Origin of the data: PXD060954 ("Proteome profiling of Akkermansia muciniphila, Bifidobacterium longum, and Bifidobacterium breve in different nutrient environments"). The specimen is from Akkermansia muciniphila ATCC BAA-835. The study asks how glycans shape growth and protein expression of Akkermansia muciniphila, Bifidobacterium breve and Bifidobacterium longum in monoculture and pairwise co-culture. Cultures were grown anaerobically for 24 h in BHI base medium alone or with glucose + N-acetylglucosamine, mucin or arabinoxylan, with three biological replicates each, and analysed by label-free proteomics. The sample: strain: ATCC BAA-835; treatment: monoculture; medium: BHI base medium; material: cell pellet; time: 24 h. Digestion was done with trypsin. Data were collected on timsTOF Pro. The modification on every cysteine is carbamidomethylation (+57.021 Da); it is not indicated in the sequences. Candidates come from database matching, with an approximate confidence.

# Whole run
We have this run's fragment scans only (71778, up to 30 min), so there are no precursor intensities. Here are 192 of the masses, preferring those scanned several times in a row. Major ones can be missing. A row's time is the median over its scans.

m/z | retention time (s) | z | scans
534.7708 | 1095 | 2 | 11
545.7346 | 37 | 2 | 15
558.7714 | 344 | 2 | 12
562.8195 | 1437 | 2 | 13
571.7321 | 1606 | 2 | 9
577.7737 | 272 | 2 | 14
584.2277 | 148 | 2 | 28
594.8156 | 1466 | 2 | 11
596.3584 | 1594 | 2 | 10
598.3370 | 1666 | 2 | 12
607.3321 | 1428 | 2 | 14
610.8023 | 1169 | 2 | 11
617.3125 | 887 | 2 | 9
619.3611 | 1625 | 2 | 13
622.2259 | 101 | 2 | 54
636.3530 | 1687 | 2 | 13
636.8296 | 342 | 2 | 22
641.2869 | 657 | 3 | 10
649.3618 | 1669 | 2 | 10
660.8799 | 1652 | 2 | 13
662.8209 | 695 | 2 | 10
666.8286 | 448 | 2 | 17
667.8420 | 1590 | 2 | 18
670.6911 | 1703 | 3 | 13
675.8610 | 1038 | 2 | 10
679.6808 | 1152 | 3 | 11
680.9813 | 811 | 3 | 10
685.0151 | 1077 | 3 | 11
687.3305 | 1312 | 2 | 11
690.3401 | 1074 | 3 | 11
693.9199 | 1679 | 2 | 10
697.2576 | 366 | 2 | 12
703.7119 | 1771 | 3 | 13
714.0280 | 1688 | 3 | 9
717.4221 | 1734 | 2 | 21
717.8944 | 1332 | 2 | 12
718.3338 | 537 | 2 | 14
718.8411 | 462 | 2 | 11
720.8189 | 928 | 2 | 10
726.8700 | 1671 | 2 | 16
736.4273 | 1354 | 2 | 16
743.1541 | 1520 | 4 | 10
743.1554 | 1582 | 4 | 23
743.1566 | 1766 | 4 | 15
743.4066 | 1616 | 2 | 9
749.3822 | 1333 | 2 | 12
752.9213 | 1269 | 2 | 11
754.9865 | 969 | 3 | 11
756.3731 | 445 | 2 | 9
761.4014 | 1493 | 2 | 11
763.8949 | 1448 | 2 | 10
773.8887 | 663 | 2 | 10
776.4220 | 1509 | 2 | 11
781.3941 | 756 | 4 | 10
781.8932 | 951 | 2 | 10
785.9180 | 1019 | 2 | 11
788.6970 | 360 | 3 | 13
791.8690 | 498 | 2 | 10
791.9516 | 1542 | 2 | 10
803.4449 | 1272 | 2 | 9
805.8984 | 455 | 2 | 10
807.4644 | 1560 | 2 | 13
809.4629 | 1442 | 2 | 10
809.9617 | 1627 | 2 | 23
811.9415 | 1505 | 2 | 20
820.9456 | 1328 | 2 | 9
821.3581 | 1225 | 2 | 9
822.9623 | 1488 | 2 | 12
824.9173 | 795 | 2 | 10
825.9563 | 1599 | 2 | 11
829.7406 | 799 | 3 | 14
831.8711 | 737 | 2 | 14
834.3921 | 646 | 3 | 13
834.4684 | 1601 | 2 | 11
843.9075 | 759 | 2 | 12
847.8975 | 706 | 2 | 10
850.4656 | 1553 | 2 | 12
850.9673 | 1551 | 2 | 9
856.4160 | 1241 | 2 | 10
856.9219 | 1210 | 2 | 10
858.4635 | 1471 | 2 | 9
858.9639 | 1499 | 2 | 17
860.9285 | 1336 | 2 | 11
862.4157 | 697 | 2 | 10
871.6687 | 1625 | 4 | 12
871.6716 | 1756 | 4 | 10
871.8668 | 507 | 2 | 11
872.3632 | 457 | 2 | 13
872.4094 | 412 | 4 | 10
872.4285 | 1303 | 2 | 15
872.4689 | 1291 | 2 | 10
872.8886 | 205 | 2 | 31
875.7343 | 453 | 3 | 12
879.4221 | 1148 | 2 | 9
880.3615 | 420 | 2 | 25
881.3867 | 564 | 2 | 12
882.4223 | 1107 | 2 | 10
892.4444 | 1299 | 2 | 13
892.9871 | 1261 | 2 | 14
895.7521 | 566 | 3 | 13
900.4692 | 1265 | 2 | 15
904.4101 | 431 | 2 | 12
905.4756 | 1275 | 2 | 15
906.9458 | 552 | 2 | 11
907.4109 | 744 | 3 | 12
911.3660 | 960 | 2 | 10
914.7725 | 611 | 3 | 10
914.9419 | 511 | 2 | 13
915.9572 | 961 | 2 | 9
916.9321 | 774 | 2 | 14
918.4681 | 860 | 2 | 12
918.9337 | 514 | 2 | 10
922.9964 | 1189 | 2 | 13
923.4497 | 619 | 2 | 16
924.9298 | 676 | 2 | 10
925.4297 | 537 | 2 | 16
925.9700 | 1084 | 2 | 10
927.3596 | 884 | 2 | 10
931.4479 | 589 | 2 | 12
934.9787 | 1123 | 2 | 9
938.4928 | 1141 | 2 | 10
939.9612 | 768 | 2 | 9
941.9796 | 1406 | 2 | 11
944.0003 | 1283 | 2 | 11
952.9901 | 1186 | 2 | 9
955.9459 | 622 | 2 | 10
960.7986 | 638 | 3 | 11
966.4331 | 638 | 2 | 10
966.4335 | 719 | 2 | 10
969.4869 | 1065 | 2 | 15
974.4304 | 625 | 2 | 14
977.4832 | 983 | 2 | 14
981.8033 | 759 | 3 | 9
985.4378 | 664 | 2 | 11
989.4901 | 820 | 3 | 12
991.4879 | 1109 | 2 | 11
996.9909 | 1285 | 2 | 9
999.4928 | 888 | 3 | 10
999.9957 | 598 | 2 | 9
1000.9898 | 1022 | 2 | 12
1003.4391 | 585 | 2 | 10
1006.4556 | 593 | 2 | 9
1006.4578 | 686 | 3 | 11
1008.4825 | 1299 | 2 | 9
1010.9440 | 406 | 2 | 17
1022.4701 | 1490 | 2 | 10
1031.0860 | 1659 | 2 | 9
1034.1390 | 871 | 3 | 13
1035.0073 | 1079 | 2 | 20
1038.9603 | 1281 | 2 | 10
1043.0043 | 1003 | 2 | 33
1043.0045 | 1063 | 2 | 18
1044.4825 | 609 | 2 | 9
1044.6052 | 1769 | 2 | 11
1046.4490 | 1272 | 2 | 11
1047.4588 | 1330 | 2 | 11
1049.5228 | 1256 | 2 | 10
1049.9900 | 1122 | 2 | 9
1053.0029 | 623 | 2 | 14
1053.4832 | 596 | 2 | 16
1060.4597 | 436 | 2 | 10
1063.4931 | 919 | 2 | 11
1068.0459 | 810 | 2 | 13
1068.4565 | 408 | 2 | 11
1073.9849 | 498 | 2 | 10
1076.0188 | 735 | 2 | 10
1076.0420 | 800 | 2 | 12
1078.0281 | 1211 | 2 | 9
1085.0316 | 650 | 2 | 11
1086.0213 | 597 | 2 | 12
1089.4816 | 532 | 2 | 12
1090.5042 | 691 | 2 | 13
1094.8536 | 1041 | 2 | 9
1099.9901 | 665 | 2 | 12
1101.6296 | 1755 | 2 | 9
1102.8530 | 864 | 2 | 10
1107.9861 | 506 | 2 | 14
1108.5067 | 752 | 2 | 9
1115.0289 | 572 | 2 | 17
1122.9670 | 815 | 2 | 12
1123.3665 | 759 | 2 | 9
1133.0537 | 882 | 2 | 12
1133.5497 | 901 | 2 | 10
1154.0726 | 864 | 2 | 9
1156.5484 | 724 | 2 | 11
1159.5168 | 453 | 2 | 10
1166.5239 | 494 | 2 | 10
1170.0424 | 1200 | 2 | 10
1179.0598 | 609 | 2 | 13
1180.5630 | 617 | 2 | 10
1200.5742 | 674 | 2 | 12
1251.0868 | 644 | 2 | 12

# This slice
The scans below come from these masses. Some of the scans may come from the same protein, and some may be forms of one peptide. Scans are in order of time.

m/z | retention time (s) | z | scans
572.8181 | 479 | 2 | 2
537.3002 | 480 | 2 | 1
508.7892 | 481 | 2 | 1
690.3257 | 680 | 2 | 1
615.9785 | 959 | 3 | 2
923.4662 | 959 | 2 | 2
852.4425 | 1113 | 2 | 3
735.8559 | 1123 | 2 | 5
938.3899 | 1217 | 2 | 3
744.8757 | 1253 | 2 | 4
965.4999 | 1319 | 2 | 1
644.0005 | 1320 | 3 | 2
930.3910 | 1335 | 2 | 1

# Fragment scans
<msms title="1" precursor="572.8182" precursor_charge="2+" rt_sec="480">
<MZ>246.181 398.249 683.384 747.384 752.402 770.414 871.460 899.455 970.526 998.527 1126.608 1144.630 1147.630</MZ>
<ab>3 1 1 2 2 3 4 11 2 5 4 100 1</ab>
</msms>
Best candidate: AGIRPSTSEVK
Estimated confidence: confident
Protein: Class II aldolase/adducin family protein (Amuc_1829, B2UN36)
Peak assignments: 1144.630 parent+; 899.455 b9+; 998.527 b10+; 871.460 a9+; 770.414 b8+; 246.181 y2+; 747.384 y7+; 970.526 a10+; 752.402 b8-H2O+; 683.384 b7+; 398.249 b4+

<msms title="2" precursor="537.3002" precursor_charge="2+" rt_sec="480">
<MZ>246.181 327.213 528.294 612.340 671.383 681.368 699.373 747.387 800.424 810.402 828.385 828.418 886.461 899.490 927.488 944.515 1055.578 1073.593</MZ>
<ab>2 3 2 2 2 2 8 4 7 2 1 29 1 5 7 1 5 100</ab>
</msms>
Against scan 1, this peptide measures about 71.04 Da lighter. The peaks in common include scan 1's y2+ and y7+. Moved by the same mass: that scan's b4+ to 327.213 (b3+ here), b7+ to 612.340 (b6+ here), b8+ to 699.373 (b7+ here), b9+ to 828.418 (b8+ here), b10+ to 927.488 (b9+ here).
Best candidate: GIRPSTSEVK
Estimated confidence: confident
Protein: Class II aldolase/adducin family protein (Amuc_1829, B2UN36)
Peak assignments: 1073.593 parent+; 828.418 b8+; 699.373 b7+; 800.424 a8+; 927.488 b9+; 899.490 a9+; 747.387 y7+; 327.213 b3+; 528.294 parent-H2O++; 671.383 a7+; 681.368 b7-H2O+; 246.181 y2+; 612.340 b6+; 810.402 b8-H2O+; 886.461 y8-NH3+

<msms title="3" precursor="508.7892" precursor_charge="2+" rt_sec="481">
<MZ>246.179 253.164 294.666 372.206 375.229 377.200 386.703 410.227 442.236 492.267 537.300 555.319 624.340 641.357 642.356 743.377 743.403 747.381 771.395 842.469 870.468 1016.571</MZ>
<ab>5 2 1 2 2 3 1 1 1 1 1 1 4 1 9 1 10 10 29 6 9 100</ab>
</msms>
Compared with scan 2, the neutral mass is about 57.02 Da lighter. Recurring here: that scan's y2+ and y7+. Moved by the same mass: scan 2's b6+ to 555.319 (b5+ here), b7+ to 642.356 (b6+ here), b8+ to 771.395 (b7+ here), b9+ to 870.468 (b8+ here).
Best candidate: IRPSTSEVK
Estimated confidence: confident
Protein: Class II aldolase/adducin family protein (Amuc_1829, B2UN36)
Peak assignments: 1016.571 parent+; 771.395 b7+; 747.381 y7+; 743.403 a7+; 870.468 b8+; 642.356 b6+; 842.469 a8+; 246.179 y2+; 624.340 b6-H2O+; 377.200 b7-H2O++; 375.229 y3+; 253.164 b2-NH3+; 442.236 int(RPST); 555.319 b5+

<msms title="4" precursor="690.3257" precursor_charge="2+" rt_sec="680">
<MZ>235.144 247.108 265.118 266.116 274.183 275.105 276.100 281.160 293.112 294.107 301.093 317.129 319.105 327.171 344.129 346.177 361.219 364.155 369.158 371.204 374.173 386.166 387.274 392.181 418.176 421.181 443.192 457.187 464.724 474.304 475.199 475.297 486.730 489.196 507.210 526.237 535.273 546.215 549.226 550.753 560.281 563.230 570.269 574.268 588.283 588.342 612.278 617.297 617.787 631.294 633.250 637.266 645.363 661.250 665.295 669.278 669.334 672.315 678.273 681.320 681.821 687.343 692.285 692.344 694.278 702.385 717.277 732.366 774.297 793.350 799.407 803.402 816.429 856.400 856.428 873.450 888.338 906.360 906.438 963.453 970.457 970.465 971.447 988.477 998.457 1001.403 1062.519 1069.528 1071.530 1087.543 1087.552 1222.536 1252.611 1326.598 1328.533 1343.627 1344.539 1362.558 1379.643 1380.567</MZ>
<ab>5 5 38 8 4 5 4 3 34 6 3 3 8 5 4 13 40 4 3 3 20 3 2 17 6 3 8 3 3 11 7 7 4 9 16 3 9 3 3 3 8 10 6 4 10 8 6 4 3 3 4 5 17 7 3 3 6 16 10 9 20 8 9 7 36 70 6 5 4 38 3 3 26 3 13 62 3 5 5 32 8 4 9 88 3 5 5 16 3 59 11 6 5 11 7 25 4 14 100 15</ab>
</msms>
Best candidate: EYVDGNGGNISVR
Estimated confidence: fairly confident
Protein: Class II aldolase/adducin family protein (Amuc_1829, B2UN36)
Peak assignments: 1379.643 parent+; 988.477 y10+; 702.385 y7+; 873.450 y9+; 361.219 y3+; 265.118 a2+; 293.112 b2+; 816.429 y8+; 681.821 parent-NH3++; 374.173 b3-H2O+; 645.363 y6+; 392.181 b3+; 1069.528 y11-H2O+; 507.210 b4+; 856.428 y9-NH3+; 1087.552 y11+; 474.304 y4+; 678.273 b6+; 489.196 b4-H2O+; 971.447 y10-NH3+; 681.320 parent-H2O++; 535.273 y11-H2O++; 588.342 y5+; 661.250 b6-NH3+; 717.277 b7-H2O+; 275.105 b2-H2O+; 906.360 b9+; 274.183 y2+; 970.465 y10-H2O+; 617.297 y12-NH3++; 774.297 b8-H2O+; 386.166 int(VDGN); 888.338 b9-H2O+; 799.407 y8-NH3+; 546.215 b5-H2O+

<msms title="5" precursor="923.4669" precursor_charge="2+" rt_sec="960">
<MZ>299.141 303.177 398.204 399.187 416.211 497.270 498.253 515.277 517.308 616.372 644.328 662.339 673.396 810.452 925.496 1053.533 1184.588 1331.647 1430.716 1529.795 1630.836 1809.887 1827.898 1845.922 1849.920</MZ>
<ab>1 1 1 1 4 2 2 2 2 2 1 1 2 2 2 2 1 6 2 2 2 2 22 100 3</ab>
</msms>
Best candidate: QSTVVFMENHGVITGAR
Estimated confidence: confident
Protein: Class II aldolase/adducin family protein (Amuc_1829, B2UN36)
Peak assignments: 1845.922 parent+; 1331.647 y12+; 416.211 b4+; 810.452 y8+; 517.308 y5+; 1630.836 y15+; 1430.716 y13+; 498.253 b5-NH3+; 515.277 b5+; 673.396 y7+; 1053.533 y10+; 497.270 b5-H2O+; 1529.795 y14+; 616.372 y6+; 644.328 b6-H2O+; 399.187 b4-NH3+; 398.204 b4-H2O+; 662.339 b6+; 1184.588 y11+; 303.177 y3+; 299.141 b3-H2O+

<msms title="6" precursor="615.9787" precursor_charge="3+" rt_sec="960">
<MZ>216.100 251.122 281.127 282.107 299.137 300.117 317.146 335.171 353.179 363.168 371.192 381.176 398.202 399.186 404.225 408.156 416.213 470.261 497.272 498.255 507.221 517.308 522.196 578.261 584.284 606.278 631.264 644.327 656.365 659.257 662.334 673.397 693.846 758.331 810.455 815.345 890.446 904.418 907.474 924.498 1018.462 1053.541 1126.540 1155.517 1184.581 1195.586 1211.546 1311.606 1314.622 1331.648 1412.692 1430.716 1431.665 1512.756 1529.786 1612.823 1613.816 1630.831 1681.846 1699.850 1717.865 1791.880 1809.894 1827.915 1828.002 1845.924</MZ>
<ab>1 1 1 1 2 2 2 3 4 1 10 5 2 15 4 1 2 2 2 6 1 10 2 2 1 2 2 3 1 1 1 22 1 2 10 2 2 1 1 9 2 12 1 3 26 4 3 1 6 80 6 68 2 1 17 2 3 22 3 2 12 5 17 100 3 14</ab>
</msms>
The same neutral mass as scan 5, at another charge and at about the same time. The peaks in common include scan 5's y7+, y8+, y10+, y11+, y12+, y13+, y14+ and y15+.
Best candidate: QSTVVFMENHGVITGAR
Estimated confidence: confident
Protein: Class II aldolase/adducin family protein (Amuc_1829, B2UN36)
Peak assignments: 1331.648 y12+; 1430.716 y13+; 1184.581 y11+; 1630.831 y15+; 673.397 y7+; 1529.786 y14+; 399.186 b4-NH3+; 1845.924 parent+; 1053.541 y10+; 1717.865 y16+; 810.455 y8+; 517.308 y5+; 924.498 y9+; 498.255 b5-NH3+; 1314.622 y12-NH3+; 404.225 y4+; 1155.517 b10-H2O+; 1613.816 y15-NH3+; 497.272 b5-H2O+; 299.137 b3-H2O+; 398.202 b4-H2O+; 1699.850 y16-H2O+; 1018.462 b9-H2O+; 578.261 b10-H2O++; 416.213 b4+; 317.146 b3+; 1612.823 y15-H2O+; 300.117 b3-NH3+; 216.100 b2+; 1512.756 y14-NH3+; 584.284 y11-NH3++; 904.418 b8-H2O+; 907.474 y9-NH3+; 1311.606 b12-H2O+; 656.365 y7-NH3+; 408.156 int(FME)

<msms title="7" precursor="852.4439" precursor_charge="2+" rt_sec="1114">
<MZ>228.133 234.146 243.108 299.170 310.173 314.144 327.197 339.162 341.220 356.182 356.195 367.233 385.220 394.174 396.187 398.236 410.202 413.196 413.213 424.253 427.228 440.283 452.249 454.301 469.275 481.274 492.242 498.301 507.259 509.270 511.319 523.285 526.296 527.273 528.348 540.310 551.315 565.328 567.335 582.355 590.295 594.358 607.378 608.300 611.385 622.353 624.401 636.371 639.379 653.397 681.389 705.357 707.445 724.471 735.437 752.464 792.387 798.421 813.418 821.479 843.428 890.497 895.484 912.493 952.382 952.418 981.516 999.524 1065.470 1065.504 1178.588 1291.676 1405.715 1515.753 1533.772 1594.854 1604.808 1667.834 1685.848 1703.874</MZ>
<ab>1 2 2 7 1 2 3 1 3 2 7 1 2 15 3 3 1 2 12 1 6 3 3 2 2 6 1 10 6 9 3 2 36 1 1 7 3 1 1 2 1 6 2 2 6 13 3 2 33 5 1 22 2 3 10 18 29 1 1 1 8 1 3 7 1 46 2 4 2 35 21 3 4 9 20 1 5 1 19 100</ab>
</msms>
Best candidate: VAQNLLLCSPTLCSK
Estimated confidence: confident
Protein: Class II aldolase/adducin family protein (Amuc_1829, B2UN36)
Peak assignments: 1703.874 parent+; 952.418 y8+; 526.296 b5+; 1065.504 y9+; 639.379 b6+; 792.387 y7+; 705.357 y6+; 1178.588 y10+; 1533.772 y13+; 752.464 b7+; 394.174 y3+; 622.353 b6-NH3+; 413.213 b4+; 498.301 a5+; 735.437 b7-NH3+; 509.270 b5-NH3+; 1515.753 y13-H2O+; 299.170 b3+; 912.493 b8+; 427.228 int(AQNL); 611.385 a6+; 507.259 y4+; 1604.808 y14+; 999.524 b9+; 1405.715 y12+; 396.187 b4-NH3+; 1291.676 y11+; 724.471 a7+; 469.275 int(QNLL); 314.144 int(AQN); 981.516 b9-H2O+; 385.220 a4+; 234.146 y2+; 608.300 y5+; 454.301 int(NLLL); 243.108 int(QN); 590.295 y5-H2O+; 228.133 int(NL)

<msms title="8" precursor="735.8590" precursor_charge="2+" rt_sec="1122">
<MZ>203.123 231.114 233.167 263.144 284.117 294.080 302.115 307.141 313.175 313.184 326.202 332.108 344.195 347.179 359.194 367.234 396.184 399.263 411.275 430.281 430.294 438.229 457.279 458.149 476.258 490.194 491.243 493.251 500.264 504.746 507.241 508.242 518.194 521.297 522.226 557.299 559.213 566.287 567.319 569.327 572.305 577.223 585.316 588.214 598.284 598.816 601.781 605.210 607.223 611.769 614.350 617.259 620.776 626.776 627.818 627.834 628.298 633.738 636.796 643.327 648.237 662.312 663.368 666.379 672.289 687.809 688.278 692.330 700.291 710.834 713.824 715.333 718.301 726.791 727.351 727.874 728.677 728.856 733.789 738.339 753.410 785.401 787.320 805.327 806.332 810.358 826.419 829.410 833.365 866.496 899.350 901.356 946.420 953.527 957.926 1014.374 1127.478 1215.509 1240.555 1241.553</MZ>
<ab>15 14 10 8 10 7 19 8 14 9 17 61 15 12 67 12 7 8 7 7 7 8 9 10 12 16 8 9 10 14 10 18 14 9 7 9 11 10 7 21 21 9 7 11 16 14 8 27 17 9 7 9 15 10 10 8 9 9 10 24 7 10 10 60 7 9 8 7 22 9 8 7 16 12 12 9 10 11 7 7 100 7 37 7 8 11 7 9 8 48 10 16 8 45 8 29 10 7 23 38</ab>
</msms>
Best candidate: SEDWSISPPLPDK
Estimated confidence: confident
Protein: Class II aldolase/adducin family protein (Amuc_1829, B2UN36)
Peak assignments: 753.410 y7+; 359.194 y3+; 332.108 b3+; 666.379 y6+; 866.496 y8+; 953.527 y9+; 787.320 b7-H2O+; 605.210 b5+; 700.291 b6-H2O+; 569.327 y5+; 718.301 b6+; 727.351 parent-NH3++; 627.818 y11++; 577.223 a5+; 806.332 b7+ M+1; 805.327 b7+; 692.330 y12++

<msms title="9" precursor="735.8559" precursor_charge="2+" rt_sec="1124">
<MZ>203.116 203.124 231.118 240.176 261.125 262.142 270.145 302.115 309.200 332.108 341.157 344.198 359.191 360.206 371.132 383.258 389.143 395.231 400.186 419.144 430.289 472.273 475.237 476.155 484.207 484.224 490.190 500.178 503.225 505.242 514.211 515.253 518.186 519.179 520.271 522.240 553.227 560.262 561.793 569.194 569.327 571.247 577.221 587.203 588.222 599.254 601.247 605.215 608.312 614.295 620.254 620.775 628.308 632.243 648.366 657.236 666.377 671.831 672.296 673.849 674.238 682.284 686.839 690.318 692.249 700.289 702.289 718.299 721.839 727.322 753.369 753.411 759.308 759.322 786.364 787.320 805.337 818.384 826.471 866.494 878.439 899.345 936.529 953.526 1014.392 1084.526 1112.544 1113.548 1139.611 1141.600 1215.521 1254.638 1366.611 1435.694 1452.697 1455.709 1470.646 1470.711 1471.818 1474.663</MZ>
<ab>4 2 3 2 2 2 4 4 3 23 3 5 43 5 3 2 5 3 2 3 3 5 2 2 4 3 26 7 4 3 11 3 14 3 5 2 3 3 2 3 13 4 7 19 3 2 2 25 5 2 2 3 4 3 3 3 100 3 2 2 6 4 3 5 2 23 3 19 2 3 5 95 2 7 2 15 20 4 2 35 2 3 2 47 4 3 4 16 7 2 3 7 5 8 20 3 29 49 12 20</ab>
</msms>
The same precursor as scan 8 and at about the same time. The peaks in common include that scan's b6+, b7+, y3+, y5+, y6+, y7+, y8+ and y9+.
Best candidate: SEDWSISPPLPDK
Estimated confidence: confident
Protein: Class II aldolase/adducin family protein (Amuc_1829, B2UN36)
Peak assignments: 666.377 y6+; 753.411 y7+; 1470.711 parent+; 953.526 y9+; 359.191 y3+; 866.494 y8+; 490.190 a4+; 605.215 b5+; 700.289 b6-H2O+; 332.108 b3+; 805.337 b7+; 587.203 b5-H2O+; 718.299 b6+; 787.320 b7-H2O+; 518.186 b4+; 569.327 y5+; 1254.638 y11+; 577.221 a5+; 1139.611 y10+; 500.178 b4-H2O+; 472.273 y4+; 389.143 int(DWS); 520.271 int(PPLPD); 1112.544 b10+; 302.115 int(DW); 395.231 int(ISPP); 1084.526 a10+; 648.366 y6-H2O+; 371.132 int(DWS-H2O); 262.142 y2+; 561.793 y10-NH3++

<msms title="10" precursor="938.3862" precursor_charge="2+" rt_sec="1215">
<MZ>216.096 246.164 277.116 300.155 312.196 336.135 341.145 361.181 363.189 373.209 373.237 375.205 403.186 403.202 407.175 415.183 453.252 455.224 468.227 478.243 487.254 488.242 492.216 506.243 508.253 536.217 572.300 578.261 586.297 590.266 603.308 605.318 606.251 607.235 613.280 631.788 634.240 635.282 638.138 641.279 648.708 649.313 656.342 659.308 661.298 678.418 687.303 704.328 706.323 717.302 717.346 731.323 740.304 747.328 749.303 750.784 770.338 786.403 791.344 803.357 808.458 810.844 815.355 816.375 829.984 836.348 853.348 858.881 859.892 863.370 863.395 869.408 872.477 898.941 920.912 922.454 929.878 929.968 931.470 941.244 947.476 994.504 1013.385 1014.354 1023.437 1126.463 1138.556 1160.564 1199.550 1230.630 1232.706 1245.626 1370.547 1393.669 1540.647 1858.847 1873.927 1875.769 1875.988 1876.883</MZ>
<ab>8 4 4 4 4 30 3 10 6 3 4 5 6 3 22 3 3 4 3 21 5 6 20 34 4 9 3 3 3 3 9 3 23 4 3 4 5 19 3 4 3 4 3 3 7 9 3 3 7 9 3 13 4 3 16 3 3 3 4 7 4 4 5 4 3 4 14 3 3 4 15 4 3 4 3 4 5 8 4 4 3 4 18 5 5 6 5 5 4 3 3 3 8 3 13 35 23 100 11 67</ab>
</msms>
Best candidate: GFMAVEDICM[Oxidation]VDMDAR
Estimated confidence: confident
Protein: Class II aldolase/adducin family protein (Amuc_1829, B2UN36)
Peak assignments: 1875.769 parent+; 506.243 b5+; 336.135 b3+; 407.175 b4+; 492.216 y4+; 635.282 b6+; 1013.385 y8+; 863.395 b8+; 853.348 y7+; 1540.647 y13+; 361.181 y3+; 1370.547 y11+; 706.323 y6+; 488.242 b5-H2O+; 1126.463 y9+; 1023.437 b9+; 929.878 parent-NH3++; 300.155 int(AVE); 836.348 y14++; 415.183 int(AVED)

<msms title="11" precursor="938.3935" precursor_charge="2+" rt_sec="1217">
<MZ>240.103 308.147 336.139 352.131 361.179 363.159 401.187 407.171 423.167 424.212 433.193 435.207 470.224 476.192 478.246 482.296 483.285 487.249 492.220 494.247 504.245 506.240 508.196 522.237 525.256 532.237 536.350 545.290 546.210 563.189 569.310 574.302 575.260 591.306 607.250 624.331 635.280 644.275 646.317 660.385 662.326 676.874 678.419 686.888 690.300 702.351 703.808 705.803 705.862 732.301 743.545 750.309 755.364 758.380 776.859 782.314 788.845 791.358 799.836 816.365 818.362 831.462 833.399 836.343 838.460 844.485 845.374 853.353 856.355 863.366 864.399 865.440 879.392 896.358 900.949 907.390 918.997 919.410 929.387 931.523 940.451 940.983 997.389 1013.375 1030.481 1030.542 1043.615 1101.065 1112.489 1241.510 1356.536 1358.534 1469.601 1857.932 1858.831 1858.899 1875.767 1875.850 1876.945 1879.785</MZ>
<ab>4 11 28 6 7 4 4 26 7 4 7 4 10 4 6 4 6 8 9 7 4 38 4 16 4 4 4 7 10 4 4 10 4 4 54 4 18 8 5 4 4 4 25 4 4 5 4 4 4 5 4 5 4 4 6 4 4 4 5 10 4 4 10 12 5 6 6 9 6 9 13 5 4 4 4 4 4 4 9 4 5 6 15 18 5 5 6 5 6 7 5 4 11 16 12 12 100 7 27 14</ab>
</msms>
Same precursor as scan 10 and at about the same time. Shared peaks include that scan's b4+, b5+, b6+, y3+, y4+, y7+, y8+ and y14++.
Best candidate: GFMAVEDICM[Oxidation]VDMDAR
Estimated confidence: confident
Protein: Class II aldolase/adducin family protein (Amuc_1829, B2UN36)
Peak assignments: 1875.767 parent+; 607.250 y5+; 506.240 b5+; 336.139 b3+; 407.171 b4+; 635.280 b6+; 1013.375 y8+; 836.343 y14++; 308.147 a3+; 1469.601 y12+; 853.353 y7+; 929.387 parent-H2O++; 492.220 y4+; 361.179 y3+; 1241.510 y10+; 845.374 b8-H2O+; 478.246 a5+; 732.301 b7-H2O+; 750.309 b7+

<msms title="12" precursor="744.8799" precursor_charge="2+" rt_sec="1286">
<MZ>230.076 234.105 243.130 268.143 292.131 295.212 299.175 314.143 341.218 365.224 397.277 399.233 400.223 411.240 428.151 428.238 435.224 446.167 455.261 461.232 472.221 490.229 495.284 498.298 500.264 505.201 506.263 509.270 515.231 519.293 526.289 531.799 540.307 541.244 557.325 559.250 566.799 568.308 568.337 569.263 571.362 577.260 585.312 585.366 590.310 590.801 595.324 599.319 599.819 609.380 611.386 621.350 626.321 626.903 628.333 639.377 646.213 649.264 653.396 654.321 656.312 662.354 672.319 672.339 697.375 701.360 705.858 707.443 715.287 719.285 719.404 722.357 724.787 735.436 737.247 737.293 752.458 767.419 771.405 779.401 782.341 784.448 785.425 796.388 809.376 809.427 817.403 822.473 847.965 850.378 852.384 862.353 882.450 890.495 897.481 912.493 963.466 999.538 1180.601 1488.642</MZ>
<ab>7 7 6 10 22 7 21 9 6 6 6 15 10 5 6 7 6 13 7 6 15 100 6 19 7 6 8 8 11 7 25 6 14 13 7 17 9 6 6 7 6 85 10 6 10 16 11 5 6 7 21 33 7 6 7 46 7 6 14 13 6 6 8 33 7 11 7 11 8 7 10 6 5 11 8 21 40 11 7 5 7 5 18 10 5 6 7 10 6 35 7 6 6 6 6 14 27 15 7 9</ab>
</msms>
Compared with scan 7, this peptide measures about 215.13 Da lighter. Recurring here: that scan's b3+, b5+, b6+, b7+, b8+ and b9+. Shifted by that mass: scan 7's y4+ to 292.131 (y2+ here), y6+ to 490.229 (y4+ here), y7+ to 577.260 (y5+ here), y8+ to 737.293 (y6+ here), y9+ to 850.378 (y7+ here).
Best candidate: VAQNLLLCSPTLC
Estimated confidence: confident
Protein: Class II aldolase/adducin family protein (Amuc_1829, B2UN36)
Peak assignments: 490.229 y4+; 577.260 y5+; 639.377 b6+; 752.458 b7+; 850.378 y7+; 963.466 y8+; 526.289 b5+; 292.131 y2+; 611.386 a6+; 737.293 y6+; 299.175 b3+; 498.298 a5+; 559.250 y5-H2O+; 472.221 y4-H2O+; 999.538 b9+; 912.493 b8+; 446.167 int(CSPT); 735.436 b7-NH3+; 314.143 int(AQN); 509.270 b5-NH3+; 1180.601 b11-NH3+; 719.285 y6-H2O+; 341.218 int(NLL)

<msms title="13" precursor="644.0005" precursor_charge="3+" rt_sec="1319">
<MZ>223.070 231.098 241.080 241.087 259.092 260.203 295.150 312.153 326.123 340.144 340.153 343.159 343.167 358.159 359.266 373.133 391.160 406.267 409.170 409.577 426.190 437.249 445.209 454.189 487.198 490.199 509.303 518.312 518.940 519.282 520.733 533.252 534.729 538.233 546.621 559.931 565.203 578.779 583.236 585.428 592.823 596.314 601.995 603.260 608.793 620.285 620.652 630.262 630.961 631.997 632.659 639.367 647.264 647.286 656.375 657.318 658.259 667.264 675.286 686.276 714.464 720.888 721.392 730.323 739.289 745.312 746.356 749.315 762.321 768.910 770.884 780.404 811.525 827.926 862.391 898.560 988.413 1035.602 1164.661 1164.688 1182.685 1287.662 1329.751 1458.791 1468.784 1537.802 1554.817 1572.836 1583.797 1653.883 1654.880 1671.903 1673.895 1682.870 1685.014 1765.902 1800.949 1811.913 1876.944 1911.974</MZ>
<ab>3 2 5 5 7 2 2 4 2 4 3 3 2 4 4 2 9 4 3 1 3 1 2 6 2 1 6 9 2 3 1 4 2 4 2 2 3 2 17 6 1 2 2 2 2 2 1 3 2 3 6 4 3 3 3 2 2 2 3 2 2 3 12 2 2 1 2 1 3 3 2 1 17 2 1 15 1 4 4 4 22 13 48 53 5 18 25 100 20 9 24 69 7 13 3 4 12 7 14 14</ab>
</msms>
Best candidate: EEVNEFFHSPEILVIK
Estimated confidence: confident
Protein: Class II aldolase/adducin family protein (Amuc_1829, B2UN36)
Peak assignments: 1572.836 y13+; 1671.903 y14+; 1458.791 y12+; 1329.751 y11+; 1554.817 y13-H2O+; 1654.880 y14-NH3+; 1182.685 y10+; 811.525 y7+; 583.236 b5-H2O+; 898.560 y8+; 1800.949 y15+; 721.392 y12-NH3++; 391.160 int(NEF); 1653.883 y14-H2O+; 518.312 y9++; 259.092 b2+; 454.189 b4-H2O+; 509.303 y9-H2O++; 585.428 y5+; 241.080 b2-H2O+; 358.159 b3+; 359.266 y3+; 406.267 y7++; 656.375 y11-H2O++; 720.888 y12-H2O++; 343.159 int(EVN); 340.153 b3-H2O+; 231.098 a2+

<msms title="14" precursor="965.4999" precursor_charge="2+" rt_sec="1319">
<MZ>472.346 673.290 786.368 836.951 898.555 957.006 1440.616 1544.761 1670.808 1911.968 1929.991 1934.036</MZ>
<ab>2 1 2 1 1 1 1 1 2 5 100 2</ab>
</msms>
Best candidate: EEVNEFFHSPEILVIK
Estimated confidence: fairly confident
Protein: Class II aldolase/adducin family protein (Amuc_1829, B2UN36)
Peak assignments: 1929.991 parent+; 1670.808 b14+; 472.346 y4+; 786.368 b13++; 673.290 b11++; 898.555 y8+

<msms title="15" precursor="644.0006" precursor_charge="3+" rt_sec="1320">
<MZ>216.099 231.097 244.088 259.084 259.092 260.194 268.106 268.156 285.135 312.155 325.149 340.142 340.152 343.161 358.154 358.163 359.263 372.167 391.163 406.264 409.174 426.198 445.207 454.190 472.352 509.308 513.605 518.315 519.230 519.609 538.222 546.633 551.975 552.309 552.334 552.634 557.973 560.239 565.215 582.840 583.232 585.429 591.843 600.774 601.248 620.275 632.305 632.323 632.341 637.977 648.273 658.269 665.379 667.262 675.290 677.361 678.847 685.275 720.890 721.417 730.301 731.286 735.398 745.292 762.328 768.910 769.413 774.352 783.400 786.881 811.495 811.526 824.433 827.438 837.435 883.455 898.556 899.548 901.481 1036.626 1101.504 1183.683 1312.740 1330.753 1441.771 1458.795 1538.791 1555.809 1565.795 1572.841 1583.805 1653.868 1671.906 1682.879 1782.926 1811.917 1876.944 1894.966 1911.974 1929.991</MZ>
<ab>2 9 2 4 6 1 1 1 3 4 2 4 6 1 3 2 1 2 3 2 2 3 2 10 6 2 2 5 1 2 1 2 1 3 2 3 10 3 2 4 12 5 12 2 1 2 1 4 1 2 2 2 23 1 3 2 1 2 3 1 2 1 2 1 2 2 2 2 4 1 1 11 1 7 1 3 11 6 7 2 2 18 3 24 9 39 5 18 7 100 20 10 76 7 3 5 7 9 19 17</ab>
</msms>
The same precursor as scan 13 and at about the same time. Recurring here: that scan's y5+, y7+, y7++, y8+, y9++, y12+, y13+ and y14+.
Best candidate: EEVNEFFHSPEILVIK
Estimated confidence: confident
Protein: Class II aldolase/adducin family protein (Amuc_1829, B2UN36)
Peak assignments: 1572.841 y13+; 1671.906 y14+; 1458.795 y12+; 665.379 y11++; 1555.809 y13-NH3+; 1929.991 parent+; 591.843 y10++; 583.232 b5-H2O+; 811.526 y7+; 898.556 y8+; 454.190 b4-H2O+; 1653.868 y14-H2O+; 557.973 y14+++; 1441.771 y12-NH3+; 231.097 a2+; 827.438 y14-H2O++; 472.352 y4+; 259.092 b2+; 340.152 b3-H2O+; 585.429 y5+; 518.315 y9++; 582.840 y10-H2O++; 560.239 b9++; 285.135 int(FH); 1312.740 y11-NH3+; 720.890 y12-H2O++; 1782.926 y15-H2O+; 391.163 int(NEF); 883.455 b15-H2O++; 730.301 b6-H2O+; 406.264 y7++; 325.149 int(EVN-H2O); 358.163 b3+; 372.167 int(FHS); 552.334 int(PEILV); 509.308 y9-H2O++; 359.263 y3+; 601.248 b5+; 731.286 b6-NH3+; 343.161 int(EVN); 519.230 int(FFHS); 260.194 y2+

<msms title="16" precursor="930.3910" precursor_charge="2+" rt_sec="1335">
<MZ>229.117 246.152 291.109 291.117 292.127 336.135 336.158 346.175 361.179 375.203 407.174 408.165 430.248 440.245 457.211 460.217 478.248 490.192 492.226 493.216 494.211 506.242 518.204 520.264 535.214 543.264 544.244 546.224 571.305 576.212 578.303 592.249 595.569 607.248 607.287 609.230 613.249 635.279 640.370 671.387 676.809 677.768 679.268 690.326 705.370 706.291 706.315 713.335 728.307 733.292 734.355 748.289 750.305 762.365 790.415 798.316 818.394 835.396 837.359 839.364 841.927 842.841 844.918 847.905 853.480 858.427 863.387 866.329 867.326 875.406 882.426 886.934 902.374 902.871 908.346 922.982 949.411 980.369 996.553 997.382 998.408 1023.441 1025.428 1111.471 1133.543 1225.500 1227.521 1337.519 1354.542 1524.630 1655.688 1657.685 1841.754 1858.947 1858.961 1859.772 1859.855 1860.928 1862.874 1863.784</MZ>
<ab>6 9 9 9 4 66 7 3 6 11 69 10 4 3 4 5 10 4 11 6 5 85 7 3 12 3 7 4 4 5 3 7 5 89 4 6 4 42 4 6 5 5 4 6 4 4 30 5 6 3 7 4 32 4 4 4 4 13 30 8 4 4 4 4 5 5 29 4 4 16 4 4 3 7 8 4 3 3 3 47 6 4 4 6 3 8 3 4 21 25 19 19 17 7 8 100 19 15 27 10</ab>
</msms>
Relative to scan 10, this peptide measures about 15.99 Da lighter. Shared peaks include scan 10's b4+, b5+, b6+, b8+, b9+, y3+, y4+ and y6+. Moved by the same mass: scan 10's y7+ to 837.359, y8+ to 997.382, y11+ to 1354.542, y13+ to 1524.630.
Best candidate: GFMAVEDICMVDMDAR
Estimated confidence: confident
Protein: Class II aldolase/adducin family protein (Amuc_1829, B2UN36)
Peak assignments: 1859.772 parent+; 607.248 y5+; 506.242 b5+; 407.174 b4+; 336.135 b3+; 997.382 y8+; 635.279 b6+; 750.305 b7+; 706.315 y6+; 837.359 y7+; 863.387 b8+; 1524.630 y13+; 1354.542 y11+; 1655.688 y14+; 835.396 a8+; 492.226 y4+; 478.248 a5+; 246.152 y2+; 1225.500 y10+; 361.179 y3+; 229.117 int(VE); 677.768 y11++; 607.287 a6+; 490.192 y8-H2O++; 1023.441 b9+; 1337.519 y11-NH3+; 613.249 y10++; 980.369 y8-NH3+

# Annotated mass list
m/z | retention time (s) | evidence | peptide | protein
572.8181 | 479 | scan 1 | AGIRPSTSEVK | Class II aldolase/adducin family protein (B2UN36)
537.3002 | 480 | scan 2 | GIRPSTSEVK | Class II aldolase/adducin family protein (B2UN36)
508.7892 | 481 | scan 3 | IRPSTSEVK | Class II aldolase/adducin family protein (B2UN36)
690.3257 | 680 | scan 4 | EYVDGNGGNISVR | Class II aldolase/adducin family protein (B2UN36)
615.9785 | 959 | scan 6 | QSTVVFMENHGVITGAR | Class II aldolase/adducin family protein (B2UN36)
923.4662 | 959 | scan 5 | QSTVVFMENHGVITGAR | Class II aldolase/adducin family protein (B2UN36)
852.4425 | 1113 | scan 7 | VAQNLLLCSPTLCSK | Class II aldolase/adducin family protein (B2UN36)
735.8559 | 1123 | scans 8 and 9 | SEDWSISPPLPDK | Class II aldolase/adducin family protein (B2UN36)
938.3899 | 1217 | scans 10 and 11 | GFMAVEDICM[Oxidation]VDMDAR | Class II aldolase/adducin family protein (B2UN36)
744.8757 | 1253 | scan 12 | VAQNLLLCSPTLC | Class II aldolase/adducin family protein (B2UN36)
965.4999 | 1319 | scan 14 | EEVNEFFHSPEILVIK | Class II aldolase/adducin family protein (B2UN36)
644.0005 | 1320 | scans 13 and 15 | EEVNEFFHSPEILVIK | Class II aldolase/adducin family protein (B2UN36)
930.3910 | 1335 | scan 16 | GFMAVEDICMVDMDAR | Class II aldolase/adducin family protein (B2UN36)

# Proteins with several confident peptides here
- Scans 1, 2, 3, 4, 5, 6, 7, 8, 9, 10, 11, 12, 13, 14, 15 and 16: 10 peptides of Class II aldolase/adducin family protein (Amuc_1829, B2UN36). These scans cover residues 2-14, 27-42, 56-99, 102-112 and 182-198 of its 271 residues.